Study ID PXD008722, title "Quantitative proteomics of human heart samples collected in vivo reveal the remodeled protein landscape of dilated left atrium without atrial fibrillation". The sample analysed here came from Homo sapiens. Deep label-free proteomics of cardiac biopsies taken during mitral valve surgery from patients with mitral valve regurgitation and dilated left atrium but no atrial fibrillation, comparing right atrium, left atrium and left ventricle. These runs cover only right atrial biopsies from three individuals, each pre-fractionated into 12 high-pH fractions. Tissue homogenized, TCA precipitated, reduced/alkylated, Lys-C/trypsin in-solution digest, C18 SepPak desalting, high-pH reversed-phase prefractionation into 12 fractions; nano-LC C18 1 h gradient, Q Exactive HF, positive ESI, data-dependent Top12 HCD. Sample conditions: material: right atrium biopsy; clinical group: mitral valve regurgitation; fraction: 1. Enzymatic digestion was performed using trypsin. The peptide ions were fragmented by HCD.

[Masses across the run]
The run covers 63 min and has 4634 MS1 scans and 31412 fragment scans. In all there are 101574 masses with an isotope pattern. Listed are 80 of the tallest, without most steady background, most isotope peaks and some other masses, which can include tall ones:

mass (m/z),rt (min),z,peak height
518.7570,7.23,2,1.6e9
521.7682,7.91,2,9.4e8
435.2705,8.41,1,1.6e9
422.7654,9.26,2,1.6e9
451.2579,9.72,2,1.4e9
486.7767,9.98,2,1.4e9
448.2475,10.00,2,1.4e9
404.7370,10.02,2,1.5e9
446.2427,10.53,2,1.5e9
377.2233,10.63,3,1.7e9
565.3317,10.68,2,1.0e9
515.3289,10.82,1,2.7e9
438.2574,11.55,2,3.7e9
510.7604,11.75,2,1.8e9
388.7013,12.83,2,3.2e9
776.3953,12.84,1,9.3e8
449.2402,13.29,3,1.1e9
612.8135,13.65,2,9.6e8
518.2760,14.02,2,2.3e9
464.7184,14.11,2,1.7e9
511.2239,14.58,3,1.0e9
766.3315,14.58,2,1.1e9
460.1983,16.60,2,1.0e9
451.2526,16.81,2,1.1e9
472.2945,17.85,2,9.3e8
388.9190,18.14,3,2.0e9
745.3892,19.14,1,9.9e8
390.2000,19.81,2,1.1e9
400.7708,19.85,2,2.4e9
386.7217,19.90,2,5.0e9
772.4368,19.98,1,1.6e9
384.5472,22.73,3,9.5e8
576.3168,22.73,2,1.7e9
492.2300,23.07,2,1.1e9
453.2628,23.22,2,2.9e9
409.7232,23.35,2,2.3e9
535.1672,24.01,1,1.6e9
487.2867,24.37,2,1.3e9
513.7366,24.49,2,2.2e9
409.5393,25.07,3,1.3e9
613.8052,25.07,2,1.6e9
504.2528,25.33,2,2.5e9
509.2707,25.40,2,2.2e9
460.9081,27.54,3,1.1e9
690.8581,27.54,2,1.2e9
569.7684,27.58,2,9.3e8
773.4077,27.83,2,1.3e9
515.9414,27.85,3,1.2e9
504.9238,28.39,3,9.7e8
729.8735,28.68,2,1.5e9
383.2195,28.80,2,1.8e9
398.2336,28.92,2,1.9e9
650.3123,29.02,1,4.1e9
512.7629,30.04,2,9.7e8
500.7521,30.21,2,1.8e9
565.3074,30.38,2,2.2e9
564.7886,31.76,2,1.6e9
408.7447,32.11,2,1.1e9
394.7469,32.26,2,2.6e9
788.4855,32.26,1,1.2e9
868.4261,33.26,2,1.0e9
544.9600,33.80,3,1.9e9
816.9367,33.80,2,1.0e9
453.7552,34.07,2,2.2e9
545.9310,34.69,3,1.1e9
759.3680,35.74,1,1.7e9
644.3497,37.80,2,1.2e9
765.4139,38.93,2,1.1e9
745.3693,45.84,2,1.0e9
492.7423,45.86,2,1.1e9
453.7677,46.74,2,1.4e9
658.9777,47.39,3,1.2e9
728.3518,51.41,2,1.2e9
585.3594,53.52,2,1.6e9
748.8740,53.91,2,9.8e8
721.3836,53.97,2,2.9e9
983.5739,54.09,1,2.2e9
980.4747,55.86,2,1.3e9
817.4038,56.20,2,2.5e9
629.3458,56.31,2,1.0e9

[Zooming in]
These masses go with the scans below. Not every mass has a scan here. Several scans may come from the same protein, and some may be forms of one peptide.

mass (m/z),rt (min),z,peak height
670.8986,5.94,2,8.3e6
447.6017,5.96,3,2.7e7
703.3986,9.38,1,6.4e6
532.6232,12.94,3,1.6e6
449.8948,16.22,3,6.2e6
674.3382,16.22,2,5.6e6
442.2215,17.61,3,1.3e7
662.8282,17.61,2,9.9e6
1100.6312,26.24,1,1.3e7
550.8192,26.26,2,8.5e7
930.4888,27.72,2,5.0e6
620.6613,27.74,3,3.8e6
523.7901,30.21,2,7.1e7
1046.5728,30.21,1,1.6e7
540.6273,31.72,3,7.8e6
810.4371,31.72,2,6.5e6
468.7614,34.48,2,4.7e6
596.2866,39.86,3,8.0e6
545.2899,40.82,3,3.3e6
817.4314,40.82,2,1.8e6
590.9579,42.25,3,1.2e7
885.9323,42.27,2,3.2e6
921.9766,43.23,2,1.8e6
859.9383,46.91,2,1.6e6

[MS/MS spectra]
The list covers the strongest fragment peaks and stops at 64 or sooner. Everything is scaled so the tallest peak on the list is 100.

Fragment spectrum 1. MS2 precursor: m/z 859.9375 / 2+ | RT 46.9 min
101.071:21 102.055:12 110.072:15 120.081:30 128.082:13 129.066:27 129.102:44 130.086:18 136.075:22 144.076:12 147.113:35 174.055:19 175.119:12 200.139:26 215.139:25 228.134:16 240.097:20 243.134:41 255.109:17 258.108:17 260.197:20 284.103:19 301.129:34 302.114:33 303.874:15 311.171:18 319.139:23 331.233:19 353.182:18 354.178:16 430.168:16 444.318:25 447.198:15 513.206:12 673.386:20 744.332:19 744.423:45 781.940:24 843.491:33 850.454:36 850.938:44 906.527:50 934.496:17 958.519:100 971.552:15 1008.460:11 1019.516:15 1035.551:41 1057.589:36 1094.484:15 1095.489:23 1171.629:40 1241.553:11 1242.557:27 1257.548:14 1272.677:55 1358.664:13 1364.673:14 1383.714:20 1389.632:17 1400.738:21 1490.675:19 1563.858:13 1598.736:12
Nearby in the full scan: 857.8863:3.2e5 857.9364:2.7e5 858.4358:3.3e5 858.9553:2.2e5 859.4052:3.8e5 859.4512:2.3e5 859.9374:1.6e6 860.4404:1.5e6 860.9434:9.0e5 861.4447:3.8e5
First choice: QW[Trp->Kynurenin]QTNVDVANDLALK, 90%
Protein: Dystrophin (DMD, P11532)
Fragment assignments:
147.113	y1+
260.197	y2+
331.233	y3+
444.318	y4+
673.386	y6+
744.423	y7+
843.491	y8+
958.519	y9+
1057.589	y10+
1171.629	y11+
1272.677	y12+
1400.738	y13+
319.139	b2+
447.198	b3+
129.102	y1-H2O+
130.086	y1-NH3+
1383.714	y13-NH3+
301.129	b2-H2O+
302.114	b2-NH3+
430.168	b3-NH3+
744.332	b6-NH3+
1257.548	b11-H2O+
101.071	a1+
850.938	p-H2O++

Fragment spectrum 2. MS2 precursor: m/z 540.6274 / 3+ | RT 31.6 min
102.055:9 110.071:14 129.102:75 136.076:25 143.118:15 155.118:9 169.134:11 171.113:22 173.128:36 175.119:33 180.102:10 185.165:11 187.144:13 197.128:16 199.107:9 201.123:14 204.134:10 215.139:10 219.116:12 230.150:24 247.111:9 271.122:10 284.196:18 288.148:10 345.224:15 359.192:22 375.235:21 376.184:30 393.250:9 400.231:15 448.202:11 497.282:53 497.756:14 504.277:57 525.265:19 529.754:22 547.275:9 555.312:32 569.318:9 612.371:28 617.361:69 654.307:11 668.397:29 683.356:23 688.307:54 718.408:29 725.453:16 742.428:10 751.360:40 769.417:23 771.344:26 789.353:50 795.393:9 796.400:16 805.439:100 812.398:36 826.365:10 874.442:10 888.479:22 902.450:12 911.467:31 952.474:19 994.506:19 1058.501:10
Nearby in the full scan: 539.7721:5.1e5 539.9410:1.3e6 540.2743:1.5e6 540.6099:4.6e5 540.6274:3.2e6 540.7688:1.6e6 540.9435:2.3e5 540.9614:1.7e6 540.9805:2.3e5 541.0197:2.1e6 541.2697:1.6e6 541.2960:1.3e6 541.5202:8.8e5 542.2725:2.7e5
First choice: TKEPVIM[Oxidation]STLETVR, 99%
Protein: Dystrophin (DMD, P11532)
Fragment assignments:
175.119	y1+
375.235	y3+
504.277	y4+
617.361	y5+
718.408	y6+
805.439	y7+
952.474	y8+
230.150	b2+
359.192	b3+
180.102	b3++
555.312	b5+
668.397	b6+
888.479	y8-CH4SO+
102.055	immonium E
Further peaks fit a co-eluting peptide: MRPSTDTITVM[Oxidation]VENSHGLR, 4+, precursor 540.77. Ions: b2+ 288.148, y3+ 345.224, y5+ 569.318, y6+ 683.356, b6+ 688.307, b7+ 789.353, y7+ 812.398, y8+ 911.467, y9+ 1058.501

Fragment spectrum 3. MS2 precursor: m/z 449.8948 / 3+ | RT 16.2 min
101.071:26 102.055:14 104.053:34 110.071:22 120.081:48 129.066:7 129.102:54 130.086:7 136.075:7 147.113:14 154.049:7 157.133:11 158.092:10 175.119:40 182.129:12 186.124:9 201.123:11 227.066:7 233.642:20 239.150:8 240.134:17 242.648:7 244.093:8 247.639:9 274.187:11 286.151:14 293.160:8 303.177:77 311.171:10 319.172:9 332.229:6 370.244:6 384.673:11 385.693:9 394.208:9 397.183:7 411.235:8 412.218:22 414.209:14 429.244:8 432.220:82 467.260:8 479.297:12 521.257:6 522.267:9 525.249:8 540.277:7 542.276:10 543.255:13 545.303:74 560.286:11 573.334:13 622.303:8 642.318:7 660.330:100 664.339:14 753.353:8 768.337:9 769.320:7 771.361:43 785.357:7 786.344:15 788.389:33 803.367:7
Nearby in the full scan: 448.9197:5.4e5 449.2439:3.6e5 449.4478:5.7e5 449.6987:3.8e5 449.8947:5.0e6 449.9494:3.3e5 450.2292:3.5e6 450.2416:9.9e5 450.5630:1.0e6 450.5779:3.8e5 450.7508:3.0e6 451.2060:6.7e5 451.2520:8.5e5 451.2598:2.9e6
First choice: QKATMQDLEQR, 99%
Protein: Dystrophin (DMD, P11532)
Fragment assignments:
175.119	y1+
303.177	y2+
432.220	y3+
545.303	y4+
660.330	y5+
788.389	y6+
429.244	b4+
560.286	b5+
803.367	b7+
158.092	y1-NH3+
286.151	y2-NH3+
414.209	y3-H2O+
642.318	y5-H2O+
771.361	y6-NH3+
385.693	y6-H2O++
239.150	b2-H2O+
240.134	b2-NH3+
120.081	b2-H2O++
311.171	b3-NH3+
411.235	b4-H2O+
412.218	b4-NH3+
542.276	b5-H2O+
543.255	b5-NH3+
785.357	b7-H2O+
786.344	b7-NH3+
101.071	a1+
244.093	internal-QD
102.055	immonium E
104.053	immonium M

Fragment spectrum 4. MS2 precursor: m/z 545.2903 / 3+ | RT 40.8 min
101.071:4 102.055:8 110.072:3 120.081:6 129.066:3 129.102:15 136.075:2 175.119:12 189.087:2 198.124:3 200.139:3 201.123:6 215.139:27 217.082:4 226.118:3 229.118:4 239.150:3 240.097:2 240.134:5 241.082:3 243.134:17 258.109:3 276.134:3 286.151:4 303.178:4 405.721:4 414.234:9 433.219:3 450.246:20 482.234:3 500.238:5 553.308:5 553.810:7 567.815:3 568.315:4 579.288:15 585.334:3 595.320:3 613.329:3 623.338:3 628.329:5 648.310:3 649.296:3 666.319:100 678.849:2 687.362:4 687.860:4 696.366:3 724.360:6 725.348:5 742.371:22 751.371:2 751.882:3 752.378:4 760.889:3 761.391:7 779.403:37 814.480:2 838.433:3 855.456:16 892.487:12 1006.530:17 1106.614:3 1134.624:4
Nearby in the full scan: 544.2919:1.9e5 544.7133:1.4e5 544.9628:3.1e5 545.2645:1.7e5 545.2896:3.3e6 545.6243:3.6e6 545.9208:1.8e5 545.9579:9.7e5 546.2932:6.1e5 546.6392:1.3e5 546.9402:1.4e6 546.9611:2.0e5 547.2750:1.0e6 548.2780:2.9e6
First choice: LEEQKNILSEFQR, 99%
Protein: Dystrophin (DMD, P11532)
Fragment assignments:
175.119	y1+
303.178	y2+
450.246	y3+
579.288	y4+
666.319	y5+
779.403	y6+
892.487	y7+
1006.530	y8+
1134.624	y9+
567.815	y9++
696.366	y11++
760.889	y12++
243.134	b2+
500.238	b4+
628.329	b5+
742.371	b6+
855.456	b7+
286.151	y2-NH3+
433.219	y3-NH3+
648.310	y5-H2O+
649.296	y5-NH3+
761.391	y6-H2O+
623.338	y10-NH3++
687.362	y11-H2O++
687.860	y11-NH3++
751.882	y12-H2O++
752.378	y12-NH3++
724.360	b6-H2O+
725.348	b6-NH3+
838.433	b7-NH3+
215.139	a2+
189.087	internal-SE-CO
201.123	internal-LS
217.082	internal-SE
240.097	internal-EQ-H2O
258.109	internal-EQ
276.134	internal-FQ
101.071	immonium Q
102.055	immonium E
120.081	immonium F
568.315	y9++ iso1

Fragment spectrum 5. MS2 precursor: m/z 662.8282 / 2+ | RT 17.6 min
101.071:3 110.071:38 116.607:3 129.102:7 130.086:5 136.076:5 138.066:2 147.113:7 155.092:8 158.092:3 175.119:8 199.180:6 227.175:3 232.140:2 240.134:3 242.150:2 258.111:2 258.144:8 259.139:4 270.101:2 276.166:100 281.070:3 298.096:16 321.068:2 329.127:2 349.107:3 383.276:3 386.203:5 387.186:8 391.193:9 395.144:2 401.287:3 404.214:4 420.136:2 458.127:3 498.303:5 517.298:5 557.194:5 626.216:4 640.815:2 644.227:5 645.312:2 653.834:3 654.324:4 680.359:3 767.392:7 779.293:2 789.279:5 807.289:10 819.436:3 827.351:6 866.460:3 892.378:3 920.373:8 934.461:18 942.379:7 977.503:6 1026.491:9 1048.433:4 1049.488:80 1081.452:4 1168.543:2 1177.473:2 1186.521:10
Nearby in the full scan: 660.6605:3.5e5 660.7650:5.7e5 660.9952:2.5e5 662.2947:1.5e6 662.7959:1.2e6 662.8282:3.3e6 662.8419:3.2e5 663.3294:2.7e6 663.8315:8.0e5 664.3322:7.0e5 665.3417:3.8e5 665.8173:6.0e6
First choice: LLRDYSADDTR, 99%
Protein: Dystrophin (DMD, P11532)
Fragment assignments:
175.119	y1+
276.166	y2+
391.193	y3+
827.351	y7+
942.379	y8+
227.175	b2+
383.276	b3+
498.303	b4+
819.436	b7+
934.461	b8+
1049.488	b9+
158.092	y1-NH3+
259.139	y2-NH3+
1081.452	y9-NH3+
199.180	a2+
136.076	immonium Y
Further peaks fit a co-eluting peptide: HC[Carbamidomethyl]C[Carbamidomethyl]VSYLQEK, 2+, precursor 662.29. Ions: y1+ 147.113, b2+ 298.096, y3+ 404.214, b3+ 458.127, y4+ 517.298, b4+ 557.194, b5+ 644.227, y5+ 680.359, y6+ 767.392, b6+ 807.289, y7+ 866.460, b7+ 920.373, y8+ 1026.491, b8+ 1048.433, b9+ 1177.473, y9+ 1186.521

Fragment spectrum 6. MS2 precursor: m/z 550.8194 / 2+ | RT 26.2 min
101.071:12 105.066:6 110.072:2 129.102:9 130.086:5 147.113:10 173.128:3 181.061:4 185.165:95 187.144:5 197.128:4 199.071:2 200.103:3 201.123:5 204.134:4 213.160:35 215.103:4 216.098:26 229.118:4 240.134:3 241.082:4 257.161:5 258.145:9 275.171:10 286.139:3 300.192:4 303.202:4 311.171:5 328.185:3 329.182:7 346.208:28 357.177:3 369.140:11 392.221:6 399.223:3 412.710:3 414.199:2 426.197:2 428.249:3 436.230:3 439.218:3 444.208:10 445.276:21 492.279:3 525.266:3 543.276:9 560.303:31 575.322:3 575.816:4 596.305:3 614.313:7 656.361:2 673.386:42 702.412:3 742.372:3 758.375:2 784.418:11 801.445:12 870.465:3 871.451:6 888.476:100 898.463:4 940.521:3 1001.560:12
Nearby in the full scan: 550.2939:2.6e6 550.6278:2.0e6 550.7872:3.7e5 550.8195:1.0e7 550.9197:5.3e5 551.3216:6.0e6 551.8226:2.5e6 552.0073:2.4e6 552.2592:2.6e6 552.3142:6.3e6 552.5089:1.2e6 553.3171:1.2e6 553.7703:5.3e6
First choice: VLSQIDVAQK, 99%
Protein: Dystrophin (DMD, P11532)
Fragment assignments:
147.113	y1+
275.171	y2+
346.208	y3+
445.276	y4+
560.303	y5+
673.386	y6+
801.445	y7+
888.476	y8+
1001.560	y9+
213.160	b2+
300.192	b3+
428.249	b4+
656.361	b6+
129.102	y1-H2O+
130.086	y1-NH3+
257.161	y2-H2O+
258.145	y2-NH3+
329.182	y3-NH3+
543.276	y5-NH3+
784.418	y7-NH3+
392.221	y7-H2O++
870.465	y8-H2O+
871.451	y8-NH3+
436.230	y8-NH3++
492.279	y9-H2O++
185.165	a2+
173.128	internal-LS-CO
200.103	internal-AQ
201.123	internal-LS
215.103	internal-DV
216.098	internal-SQ
229.118	internal-ID
286.139	internal-DVA
328.185	internal-IDV
357.177	internal-QID
399.223	internal-IDVA
414.199	internal-DVAQ
444.208	internal-SQID
101.071	immonium Q

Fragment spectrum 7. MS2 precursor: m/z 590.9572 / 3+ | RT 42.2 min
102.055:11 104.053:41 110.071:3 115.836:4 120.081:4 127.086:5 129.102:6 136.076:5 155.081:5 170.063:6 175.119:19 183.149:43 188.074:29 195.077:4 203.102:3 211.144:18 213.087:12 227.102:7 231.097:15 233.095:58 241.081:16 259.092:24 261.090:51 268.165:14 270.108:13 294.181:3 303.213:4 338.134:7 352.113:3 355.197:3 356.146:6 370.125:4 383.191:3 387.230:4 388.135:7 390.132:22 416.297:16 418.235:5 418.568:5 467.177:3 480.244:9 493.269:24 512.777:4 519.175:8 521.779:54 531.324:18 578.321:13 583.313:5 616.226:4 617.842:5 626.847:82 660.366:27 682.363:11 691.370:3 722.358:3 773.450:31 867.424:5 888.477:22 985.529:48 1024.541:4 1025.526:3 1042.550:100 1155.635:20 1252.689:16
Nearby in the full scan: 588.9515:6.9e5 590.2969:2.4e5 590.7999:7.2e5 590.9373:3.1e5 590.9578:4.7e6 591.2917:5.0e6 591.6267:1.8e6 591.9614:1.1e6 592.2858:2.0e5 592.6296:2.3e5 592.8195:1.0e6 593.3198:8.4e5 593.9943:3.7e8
First choice: MEEEPLGPDLEDLKR, 99%
Protein: Dystrophin (DMD, P11532)
Fragment assignments:
175.119	y1+
303.213	y2+
416.297	y3+
531.324	y4+
660.366	y5+
773.450	y6+
387.230	y6++
888.477	y7+
985.529	y8+
493.269	y8++
1042.550	y9+
521.779	y9++
1155.635	y10+
578.321	y10++
1252.689	y11+
626.847	y11++
691.370	y12++
261.090	b2+
390.132	b3+
519.175	b4+
616.226	b5+
1024.541	y9-H2O+
1025.526	y9-NH3+
512.777	y9-H2O++
617.842	y11-H2O++
682.363	y12-H2O++
233.095	a2+
127.086	internal-GP-CO
155.081	internal-GP
183.149	internal-PL-CO
211.144	internal-PL
213.087	internal-PD
227.102	internal-EP
231.097	internal-EE-CO
241.081	internal-EE-H2O
259.092	internal-EE
268.165	internal-PLG
270.108	internal-GPD
338.134	internal-EEP-H2O
356.146	internal-EEP
370.125	internal-EEE-H2O
383.191	internal-LGPD
388.135	internal-EEE
480.244	internal-PLGPD
102.055	immonium E
104.053	immonium M

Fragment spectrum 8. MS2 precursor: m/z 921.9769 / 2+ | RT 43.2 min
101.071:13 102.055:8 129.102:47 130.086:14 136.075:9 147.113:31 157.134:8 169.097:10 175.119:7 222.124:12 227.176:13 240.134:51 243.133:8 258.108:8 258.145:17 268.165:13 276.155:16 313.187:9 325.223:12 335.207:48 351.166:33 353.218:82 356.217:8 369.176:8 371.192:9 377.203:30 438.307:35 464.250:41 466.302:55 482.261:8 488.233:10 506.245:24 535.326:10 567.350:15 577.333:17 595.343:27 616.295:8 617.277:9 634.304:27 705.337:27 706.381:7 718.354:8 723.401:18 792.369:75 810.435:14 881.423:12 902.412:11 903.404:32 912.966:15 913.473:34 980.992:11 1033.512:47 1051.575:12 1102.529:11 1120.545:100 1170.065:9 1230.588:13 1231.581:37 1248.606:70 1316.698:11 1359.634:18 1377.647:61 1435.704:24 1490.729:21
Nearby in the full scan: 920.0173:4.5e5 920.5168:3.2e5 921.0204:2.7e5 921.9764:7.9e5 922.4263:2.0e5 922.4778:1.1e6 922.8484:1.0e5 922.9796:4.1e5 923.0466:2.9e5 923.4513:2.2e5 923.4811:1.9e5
First choice: [Gln->pyro-Glu]-QKLLEQSIQSAQETEK, 99%
Protein: Dystrophin (DMD, P11532)
Fragment assignments:
147.113	y1+
276.155	y2+
377.203	y3+
506.245	y4+
634.304	y5+
705.337	y6+
792.369	y7+
1033.512	y9+
1120.545	y10+
1248.606	y11+
1377.647	y12+
1490.729	y13+
240.134	b2+
353.218	b3+
466.302	b4+
595.343	b5+
723.401	b6+
810.435	b7+
1051.575	b9+
129.102	y1-H2O+
130.086	y1-NH3+
258.145	y2-H2O+
488.233	y4-H2O+
616.295	y5-H2O+
617.277	y5-NH3+
902.412	y8-H2O+
903.404	y8-NH3+
1102.529	y10-H2O+
1230.588	y11-H2O+
1231.581	y11-NH3+
1359.634	y12-H2O+
222.124	b2-H2O+
335.207	b3-H2O+
577.333	b5-H2O+
706.381	b6-NH3+
325.223	a3+
438.307	a4+
567.350	a5+
912.966	p-H2O++
227.176	internal-LL
243.133	internal-LE
258.108	internal-EQ
356.217	internal-LLE
371.192	internal-LEQ
101.071	immonium Q
102.055	immonium E

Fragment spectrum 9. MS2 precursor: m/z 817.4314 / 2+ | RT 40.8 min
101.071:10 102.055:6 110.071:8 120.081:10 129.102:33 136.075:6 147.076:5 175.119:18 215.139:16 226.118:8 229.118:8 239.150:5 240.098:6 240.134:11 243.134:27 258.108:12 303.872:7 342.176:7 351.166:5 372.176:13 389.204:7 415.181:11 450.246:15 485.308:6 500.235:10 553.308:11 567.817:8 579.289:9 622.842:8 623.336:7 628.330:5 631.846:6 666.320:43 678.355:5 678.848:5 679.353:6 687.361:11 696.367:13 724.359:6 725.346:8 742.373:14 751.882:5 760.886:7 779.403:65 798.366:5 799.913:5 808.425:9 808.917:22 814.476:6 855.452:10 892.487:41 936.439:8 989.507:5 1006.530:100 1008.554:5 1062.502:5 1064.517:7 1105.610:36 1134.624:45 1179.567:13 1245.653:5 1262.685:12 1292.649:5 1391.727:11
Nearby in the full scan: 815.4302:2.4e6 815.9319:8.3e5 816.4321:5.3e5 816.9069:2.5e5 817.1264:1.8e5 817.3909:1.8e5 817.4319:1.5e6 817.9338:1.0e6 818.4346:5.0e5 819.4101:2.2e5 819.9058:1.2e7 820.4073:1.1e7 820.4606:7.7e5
The same neutral mass as scan 4, at another charge and at about the same time. Recurring here: scan 4's y5+, y6+, y7+, y8+, y9+, y9++, y11++ and y12++.
First choice: LEEQKNILSEFQR, 99%
Protein: Dystrophin (DMD, P11532)
Fragment assignments:
175.119	y1+
450.246	y3+
579.289	y4+
666.320	y5+
779.403	y6+
892.487	y7+
1006.530	y8+
1134.624	y9+
567.817	y9++
1262.685	y10+
631.846	y10++
1391.727	y11+
696.367	y11++
760.886	y12++
243.134	b2+
372.176	b3+
500.235	b4+
628.330	b5+
742.373	b6+
855.452	b7+
989.507	y8-NH3+
1245.653	y10-NH3+
622.842	y10-H2O++
623.336	y10-NH3++
687.361	y11-H2O++
751.882	y12-H2O++
724.359	b6-H2O+
725.346	b6-NH3+
215.139	a2+
808.425	p-H2O++
808.917	p-NH3++
240.098	internal-EQ-H2O
258.108	internal-EQ
101.071	immonium Q
102.055	immonium E
120.081	immonium F

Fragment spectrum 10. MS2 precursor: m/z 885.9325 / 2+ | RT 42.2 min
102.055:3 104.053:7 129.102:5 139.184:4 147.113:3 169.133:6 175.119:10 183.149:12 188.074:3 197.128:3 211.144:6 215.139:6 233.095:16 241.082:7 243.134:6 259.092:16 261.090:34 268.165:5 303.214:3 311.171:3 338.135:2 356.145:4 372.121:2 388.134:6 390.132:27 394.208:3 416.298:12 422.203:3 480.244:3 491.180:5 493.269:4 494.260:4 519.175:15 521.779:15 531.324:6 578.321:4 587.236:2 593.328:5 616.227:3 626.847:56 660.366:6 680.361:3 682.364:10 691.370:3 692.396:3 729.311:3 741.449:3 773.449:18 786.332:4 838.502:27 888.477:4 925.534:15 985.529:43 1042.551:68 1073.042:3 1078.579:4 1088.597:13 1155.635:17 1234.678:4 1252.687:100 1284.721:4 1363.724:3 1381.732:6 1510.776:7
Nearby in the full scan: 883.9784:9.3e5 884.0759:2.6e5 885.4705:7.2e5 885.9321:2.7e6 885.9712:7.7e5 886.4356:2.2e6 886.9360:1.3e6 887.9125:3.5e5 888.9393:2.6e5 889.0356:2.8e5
Same neutral mass as scan 7, in a different charge state and at about the same time. Shared peaks include scan 7's y8++, y9+, y9++, y10+, y10++, y11+, y11++ and y12++.
First choice: MEEEPLGPDLEDLKR, 99%
Protein: Dystrophin (DMD, P11532)
Fragment assignments:
175.119	y1+
303.214	y2+
416.298	y3+
531.324	y4+
660.366	y5+
773.449	y6+
888.477	y7+
985.529	y8+
493.269	y8++
1042.551	y9+
521.779	y9++
1155.635	y10+
578.321	y10++
1252.687	y11+
626.847	y11++
1381.732	y12+
691.370	y12++
1510.776	y13+
261.090	b2+
390.132	b3+
519.175	b4+
616.227	b5+
729.311	b6+
786.332	b7+
1234.678	y11-H2O+
1363.724	y12-H2O+
682.364	y12-H2O++
372.121	b3-H2O+
233.095	a2+
491.180	a4+
183.149	internal-PL-CO
211.144	internal-PL
215.139	internal-LE-CO
241.082	internal-EE-H2O
243.134	internal-LE
259.092	internal-EE
268.165	internal-PLG
338.135	internal-EEP-H2O
356.145	internal-EEP
388.134	internal-EEE
480.244	internal-PLGPD
593.328	internal-PLGPDL
102.055	immonium E
104.053	immonium M

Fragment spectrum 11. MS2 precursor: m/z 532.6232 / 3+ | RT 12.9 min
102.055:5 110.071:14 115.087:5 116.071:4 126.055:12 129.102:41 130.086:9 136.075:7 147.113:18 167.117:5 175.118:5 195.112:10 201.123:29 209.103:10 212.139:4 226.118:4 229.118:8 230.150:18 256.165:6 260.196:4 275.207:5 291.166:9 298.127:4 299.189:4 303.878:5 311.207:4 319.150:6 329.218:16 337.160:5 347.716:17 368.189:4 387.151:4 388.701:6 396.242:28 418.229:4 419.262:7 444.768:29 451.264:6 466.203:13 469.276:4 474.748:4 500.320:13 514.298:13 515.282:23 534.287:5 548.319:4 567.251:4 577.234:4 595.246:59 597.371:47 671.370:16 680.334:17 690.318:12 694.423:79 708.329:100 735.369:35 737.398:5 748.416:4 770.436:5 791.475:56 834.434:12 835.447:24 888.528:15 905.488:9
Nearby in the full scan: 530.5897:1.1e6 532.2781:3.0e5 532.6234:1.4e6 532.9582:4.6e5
First choice: HAQEELPPPPPQKK, 99%
Protein: Dystrophin (DMD, P11532)
Fragment assignments:
147.113	y1+
275.207	y2+
500.320	y4+
597.371	y5+
299.189	y5++
694.423	y6+
347.716	y6++
791.475	y7+
396.242	y7++
888.528	y8+
444.768	y8++
209.103	b2+
337.160	b3+
466.203	b4+
595.246	b5+
298.127	b5++
708.329	b6+
129.102	y1-H2O+
130.086	y1-NH3+
319.150	b3-H2O+
577.234	b5-H2O+
690.318	b6-H2O+
567.251	a5+
680.334	a6+
167.117	internal-PP-CO
195.112	internal-PP
226.118	internal-PQ
387.151	internal-QEE
451.264	internal-PPQK
548.319	internal-PPPQK
102.055	immonium E
110.071	immonium H

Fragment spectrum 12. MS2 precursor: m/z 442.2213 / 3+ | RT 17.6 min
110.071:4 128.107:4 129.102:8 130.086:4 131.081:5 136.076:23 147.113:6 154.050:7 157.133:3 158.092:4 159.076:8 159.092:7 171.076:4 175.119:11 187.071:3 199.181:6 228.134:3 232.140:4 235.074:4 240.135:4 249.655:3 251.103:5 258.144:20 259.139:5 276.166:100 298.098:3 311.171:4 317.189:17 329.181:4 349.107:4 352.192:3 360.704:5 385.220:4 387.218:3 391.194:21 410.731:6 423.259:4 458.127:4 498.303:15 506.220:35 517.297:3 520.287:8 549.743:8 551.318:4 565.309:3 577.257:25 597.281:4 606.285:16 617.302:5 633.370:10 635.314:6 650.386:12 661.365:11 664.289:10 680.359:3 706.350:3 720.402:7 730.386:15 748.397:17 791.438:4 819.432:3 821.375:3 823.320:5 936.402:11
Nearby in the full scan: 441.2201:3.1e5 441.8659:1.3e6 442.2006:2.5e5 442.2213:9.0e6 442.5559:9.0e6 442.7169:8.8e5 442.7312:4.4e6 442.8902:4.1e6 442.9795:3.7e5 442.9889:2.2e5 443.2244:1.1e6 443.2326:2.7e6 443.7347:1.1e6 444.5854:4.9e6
Same neutral mass as scan 5, in a different charge state and at about the same time. Shared peaks include scan 5's b4+, b7+, y1+, y2+ and y3+.
First choice: LLRDYSADDTR, 99%
Protein: Dystrophin (DMD, P11532)
Fragment assignments:
175.119	y1+
276.166	y2+
391.194	y3+
506.220	y4+
577.257	y5+
664.289	y6+
549.743	y9++
606.285	y10++
498.303	b4+
249.655	b4++
661.365	b5+
748.397	b6+
819.432	b7+
158.092	y1-NH3+
259.139	y2-NH3+
597.281	y10-H2O++
730.386	b6-H2O+
199.181	a2+
633.370	a5+
720.402	a6+
791.438	a7+
131.081	internal-SA-CO
159.076	internal-SA
187.071	internal-AD
251.103	internal-YS
385.220	internal-LRD
136.076	immonium Y

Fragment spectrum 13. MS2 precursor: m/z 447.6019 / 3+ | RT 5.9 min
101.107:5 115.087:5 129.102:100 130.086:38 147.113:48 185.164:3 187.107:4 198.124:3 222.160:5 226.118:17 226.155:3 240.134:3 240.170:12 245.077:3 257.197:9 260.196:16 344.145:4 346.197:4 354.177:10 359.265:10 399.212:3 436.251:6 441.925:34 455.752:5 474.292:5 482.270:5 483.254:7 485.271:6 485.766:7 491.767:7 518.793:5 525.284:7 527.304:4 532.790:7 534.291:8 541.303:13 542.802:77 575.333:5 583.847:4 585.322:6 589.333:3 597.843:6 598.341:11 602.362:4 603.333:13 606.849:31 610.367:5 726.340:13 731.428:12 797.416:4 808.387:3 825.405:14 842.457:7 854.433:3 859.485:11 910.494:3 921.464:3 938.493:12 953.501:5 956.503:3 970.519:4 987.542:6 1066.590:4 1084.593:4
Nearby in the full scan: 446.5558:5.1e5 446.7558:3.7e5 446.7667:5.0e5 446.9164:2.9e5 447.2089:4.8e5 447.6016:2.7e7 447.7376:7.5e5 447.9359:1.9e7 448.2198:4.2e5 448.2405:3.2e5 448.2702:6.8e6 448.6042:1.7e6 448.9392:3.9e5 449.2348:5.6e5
First choice: KKPQQKEDVLK, 99%
Protein: Dystrophin (DMD, P11532)
Fragment assignments:
147.113	y1+
260.196	y2+
359.265	y3+
474.292	y4+
603.333	y5+
731.428	y6+
859.485	y7+
987.542	y8+
1084.593	y9+
542.802	y9++
606.849	y10++
257.197	b2+
129.102	b2++
610.367	b5+
491.767	b8++
541.303	b9++
597.843	b10++
130.086	y1-NH3+
585.322	y5-H2O+
842.457	y7-NH3+
970.519	y8-NH3+
485.271	y8-H2O++
485.766	y8-NH3++
1066.590	y9-H2O+
534.291	y9-NH3++
598.341	y10-NH3++
240.170	b2-NH3+
483.254	b8-NH3++
532.790	b9-NH3++
589.333	b10-NH3++
101.107	a1+
441.925	p-NH3+++
198.124	internal-PQ-CO
226.118	internal-PQ
226.155	internal-KP
245.077	internal-ED
344.145	internal-EDV
354.177	internal-PQQ
482.270	internal-KPQQ
726.340	internal-PQQKED

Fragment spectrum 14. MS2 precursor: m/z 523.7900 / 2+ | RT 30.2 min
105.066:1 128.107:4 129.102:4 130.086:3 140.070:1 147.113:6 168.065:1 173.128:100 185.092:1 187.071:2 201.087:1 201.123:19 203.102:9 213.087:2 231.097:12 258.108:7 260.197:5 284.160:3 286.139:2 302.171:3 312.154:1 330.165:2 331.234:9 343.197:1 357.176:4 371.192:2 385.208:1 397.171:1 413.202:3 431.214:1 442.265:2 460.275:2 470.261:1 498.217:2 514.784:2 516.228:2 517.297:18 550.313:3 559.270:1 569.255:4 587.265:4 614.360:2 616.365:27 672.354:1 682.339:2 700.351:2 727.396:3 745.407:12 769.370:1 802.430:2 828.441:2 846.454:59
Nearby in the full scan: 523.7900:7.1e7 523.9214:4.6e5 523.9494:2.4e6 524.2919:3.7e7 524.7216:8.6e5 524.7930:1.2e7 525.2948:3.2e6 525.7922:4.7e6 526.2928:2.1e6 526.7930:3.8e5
First choice: SITEVGEALK, 99%
Protein: Dystrophin (DMD, P11532)
Fragment assignments:
147.113	y1+
260.197	y2+
331.234	y3+
460.275	y4+
517.297	y5+
616.365	y6+
745.407	y7+
846.454	y8+
201.123	b2+
302.171	b3+
431.214	b4+
129.102	y1-H2O+
130.086	y1-NH3+
442.265	y4-H2O+
727.396	y7-H2O+
828.441	y8-H2O+
284.160	b3-H2O+
413.202	b4-H2O+
769.370	b8-H2O+
173.128	a2+
514.784	p-H2O++
187.071	internal-GE
201.087	internal-EA
203.102	internal-TE-CO
213.087	internal-TE-H2O
231.097	internal-TE
258.108	internal-GEA
286.139	internal-EVG
312.154	internal-TEV-H2O
330.165	internal-TEV
357.176	internal-VGEA
371.192	internal-GEAL

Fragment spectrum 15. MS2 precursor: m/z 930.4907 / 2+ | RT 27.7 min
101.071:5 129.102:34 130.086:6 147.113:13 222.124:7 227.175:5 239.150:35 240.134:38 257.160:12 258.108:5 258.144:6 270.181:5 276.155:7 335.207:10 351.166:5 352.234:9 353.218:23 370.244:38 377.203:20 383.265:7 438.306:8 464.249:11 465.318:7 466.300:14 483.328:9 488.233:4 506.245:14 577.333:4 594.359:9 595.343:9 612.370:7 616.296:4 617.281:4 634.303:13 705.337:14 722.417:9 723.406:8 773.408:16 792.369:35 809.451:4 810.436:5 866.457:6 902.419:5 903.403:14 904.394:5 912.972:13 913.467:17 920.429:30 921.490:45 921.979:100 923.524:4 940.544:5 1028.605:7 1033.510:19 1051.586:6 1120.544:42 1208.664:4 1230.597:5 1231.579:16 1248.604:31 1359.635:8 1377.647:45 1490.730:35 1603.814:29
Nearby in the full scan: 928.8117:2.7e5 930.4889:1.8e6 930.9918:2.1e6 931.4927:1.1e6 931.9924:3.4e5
Relative to scan 8, this peptide measures about 17.03 Da heavier. Recurring here: scan 8's y5+, y6+, y7+, y9+, y10+, y11+, y12+ and y13+. Shifted by that mass: that scan's b2+ to 257.160, b3+ to 370.244, b4+ to 483.328, b5+ to 612.370.
First choice: QKLLEQSIQSAQETEK, 99%
Protein: Dystrophin (DMD, P11532)
Fragment assignments:
147.113	y1+
276.155	y2+
377.203	y3+
506.245	y4+
634.303	y5+
705.337	y6+
792.369	y7+
920.429	y8+
1033.510	y9+
1120.544	y10+
1248.604	y11+
1377.647	y12+
1490.730	y13+
1603.814	y14+
866.457	y15++
257.160	b2+
370.244	b3+
483.328	b4+
612.370	b5+
940.544	b8+
129.102	y1-H2O+
130.086	y1-NH3+
258.144	y2-H2O+
488.233	y4-H2O+
616.296	y5-H2O+
617.281	y5-NH3+
902.419	y8-H2O+
903.403	y8-NH3+
1230.597	y11-H2O+
1231.579	y11-NH3+
1359.635	y12-H2O+
239.150	b2-H2O+
240.134	b2-NH3+
352.234	b3-H2O+
353.218	b3-NH3+
465.318	b4-H2O+
466.300	b4-NH3+
594.359	b5-H2O+
595.343	b5-NH3+
722.417	b6-H2O+
723.406	b6-NH3+
809.451	b7-H2O+
810.436	b7-NH3+
923.524	b8-NH3+
1051.586	b9-NH3+
1208.664	b11-H2O+
101.071	a1+
921.490	p-H2O++
921.979	p-NH3++
227.175	internal-LL
258.108	internal-EQ

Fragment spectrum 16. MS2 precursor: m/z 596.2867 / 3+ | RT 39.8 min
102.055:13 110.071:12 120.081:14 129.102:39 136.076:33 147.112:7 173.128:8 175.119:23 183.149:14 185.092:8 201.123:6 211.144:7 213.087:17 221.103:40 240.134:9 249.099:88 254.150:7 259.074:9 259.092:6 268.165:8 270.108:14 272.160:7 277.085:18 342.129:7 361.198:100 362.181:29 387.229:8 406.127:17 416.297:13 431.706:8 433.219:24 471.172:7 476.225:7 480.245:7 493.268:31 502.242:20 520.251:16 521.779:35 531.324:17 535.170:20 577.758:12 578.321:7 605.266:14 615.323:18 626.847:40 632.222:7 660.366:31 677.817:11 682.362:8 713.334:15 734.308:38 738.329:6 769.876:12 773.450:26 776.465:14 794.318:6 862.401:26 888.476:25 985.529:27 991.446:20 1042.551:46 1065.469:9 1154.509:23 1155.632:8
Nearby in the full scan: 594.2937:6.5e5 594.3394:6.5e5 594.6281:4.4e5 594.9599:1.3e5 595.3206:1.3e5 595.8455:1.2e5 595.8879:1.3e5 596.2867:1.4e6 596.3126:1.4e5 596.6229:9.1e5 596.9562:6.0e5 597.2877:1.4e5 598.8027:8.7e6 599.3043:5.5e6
Relative to scan 10, this peptide measures about 15.99 Da heavier. Shared peaks include that scan's y7+, y8+, y8++, y9+, y9++, y10+, y10++ and y11++. Shifted by that mass: scan 10's b2+ to 277.085, b3+ to 406.127, b4+ to 535.170, b5+ to 632.222.
First choice: M[Oxidation]EEEPLGPDLEDLKR, 99%
Protein: Dystrophin (DMD, P11532)
Fragment assignments:
175.119	y1+
416.297	y3+
531.324	y4+
660.366	y5+
773.450	y6+
387.229	y6++
888.476	y7+
985.529	y8+
493.268	y8++
1042.551	y9+
521.779	y9++
1155.632	y10+
578.321	y10++
626.847	y11++
277.085	b2+
406.127	b3+
535.170	b4+
632.222	b5+
682.362	y12-H2O++
213.087	b2-CH4SO+
259.074	b2-H2O+
342.129	b3-CH4SO+
471.172	b4-CH4SO+
738.329	b7-CH4SO+
268.165	internal-PLG
270.108	internal-GPD
480.245	internal-PLGPD
102.055	immonium E

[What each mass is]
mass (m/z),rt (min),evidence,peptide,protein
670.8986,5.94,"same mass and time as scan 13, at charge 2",KKPQQKEDVLK,DMD
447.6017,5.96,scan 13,KKPQQKEDVLK,DMD
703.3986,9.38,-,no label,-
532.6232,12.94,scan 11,HAQEELPPPPPQKK,DMD
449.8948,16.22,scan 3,QKATMQDLEQR,DMD
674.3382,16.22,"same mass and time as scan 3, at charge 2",QKATMQDLEQR,DMD
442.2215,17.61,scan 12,LLRDYSADDTR,DMD
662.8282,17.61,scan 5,LLRDYSADDTR,DMD
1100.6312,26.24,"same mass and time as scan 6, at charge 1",VLSQIDVAQK,DMD
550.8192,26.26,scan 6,VLSQIDVAQK,DMD
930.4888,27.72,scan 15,QKLLEQSIQSAQETEK,DMD
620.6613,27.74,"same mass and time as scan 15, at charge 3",QKLLEQSIQSAQETEK,DMD
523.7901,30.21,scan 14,SITEVGEALK,DMD
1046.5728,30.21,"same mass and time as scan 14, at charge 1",SITEVGEALK,DMD
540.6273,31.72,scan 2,TKEPVIM[Oxidation]STLETVR,DMD
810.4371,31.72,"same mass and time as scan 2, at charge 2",TKEPVIM[Oxidation]STLETVR,DMD
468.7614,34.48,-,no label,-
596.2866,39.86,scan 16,M[Oxidation]EEEPLGPDLEDLKR,DMD
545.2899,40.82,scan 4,LEEQKNILSEFQR,DMD
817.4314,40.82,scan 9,LEEQKNILSEFQR,DMD
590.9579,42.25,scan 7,MEEEPLGPDLEDLKR,DMD
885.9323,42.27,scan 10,MEEEPLGPDLEDLKR,DMD
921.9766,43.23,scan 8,[Gln->pyro-Glu]-QKLLEQSIQSAQETEK,DMD
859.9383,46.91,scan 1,QW[Trp->Kynurenin]QTNVDVANDLALK,DMD

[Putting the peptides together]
- Scans 1, 2, 3, 4, 5, 6, 7, 8, 9, 10, 11, 12, 13, 14, 15 and 16: 11 peptides of Dystrophin (DMD, P11532). These scans cover residues 474-488, 698-711, 1362-1377, 1440-1449, 1630-1639, 1708-1718, 2206-2218, 2513-2523, 2632-2657 and 2857-2870 of its 3685 residues.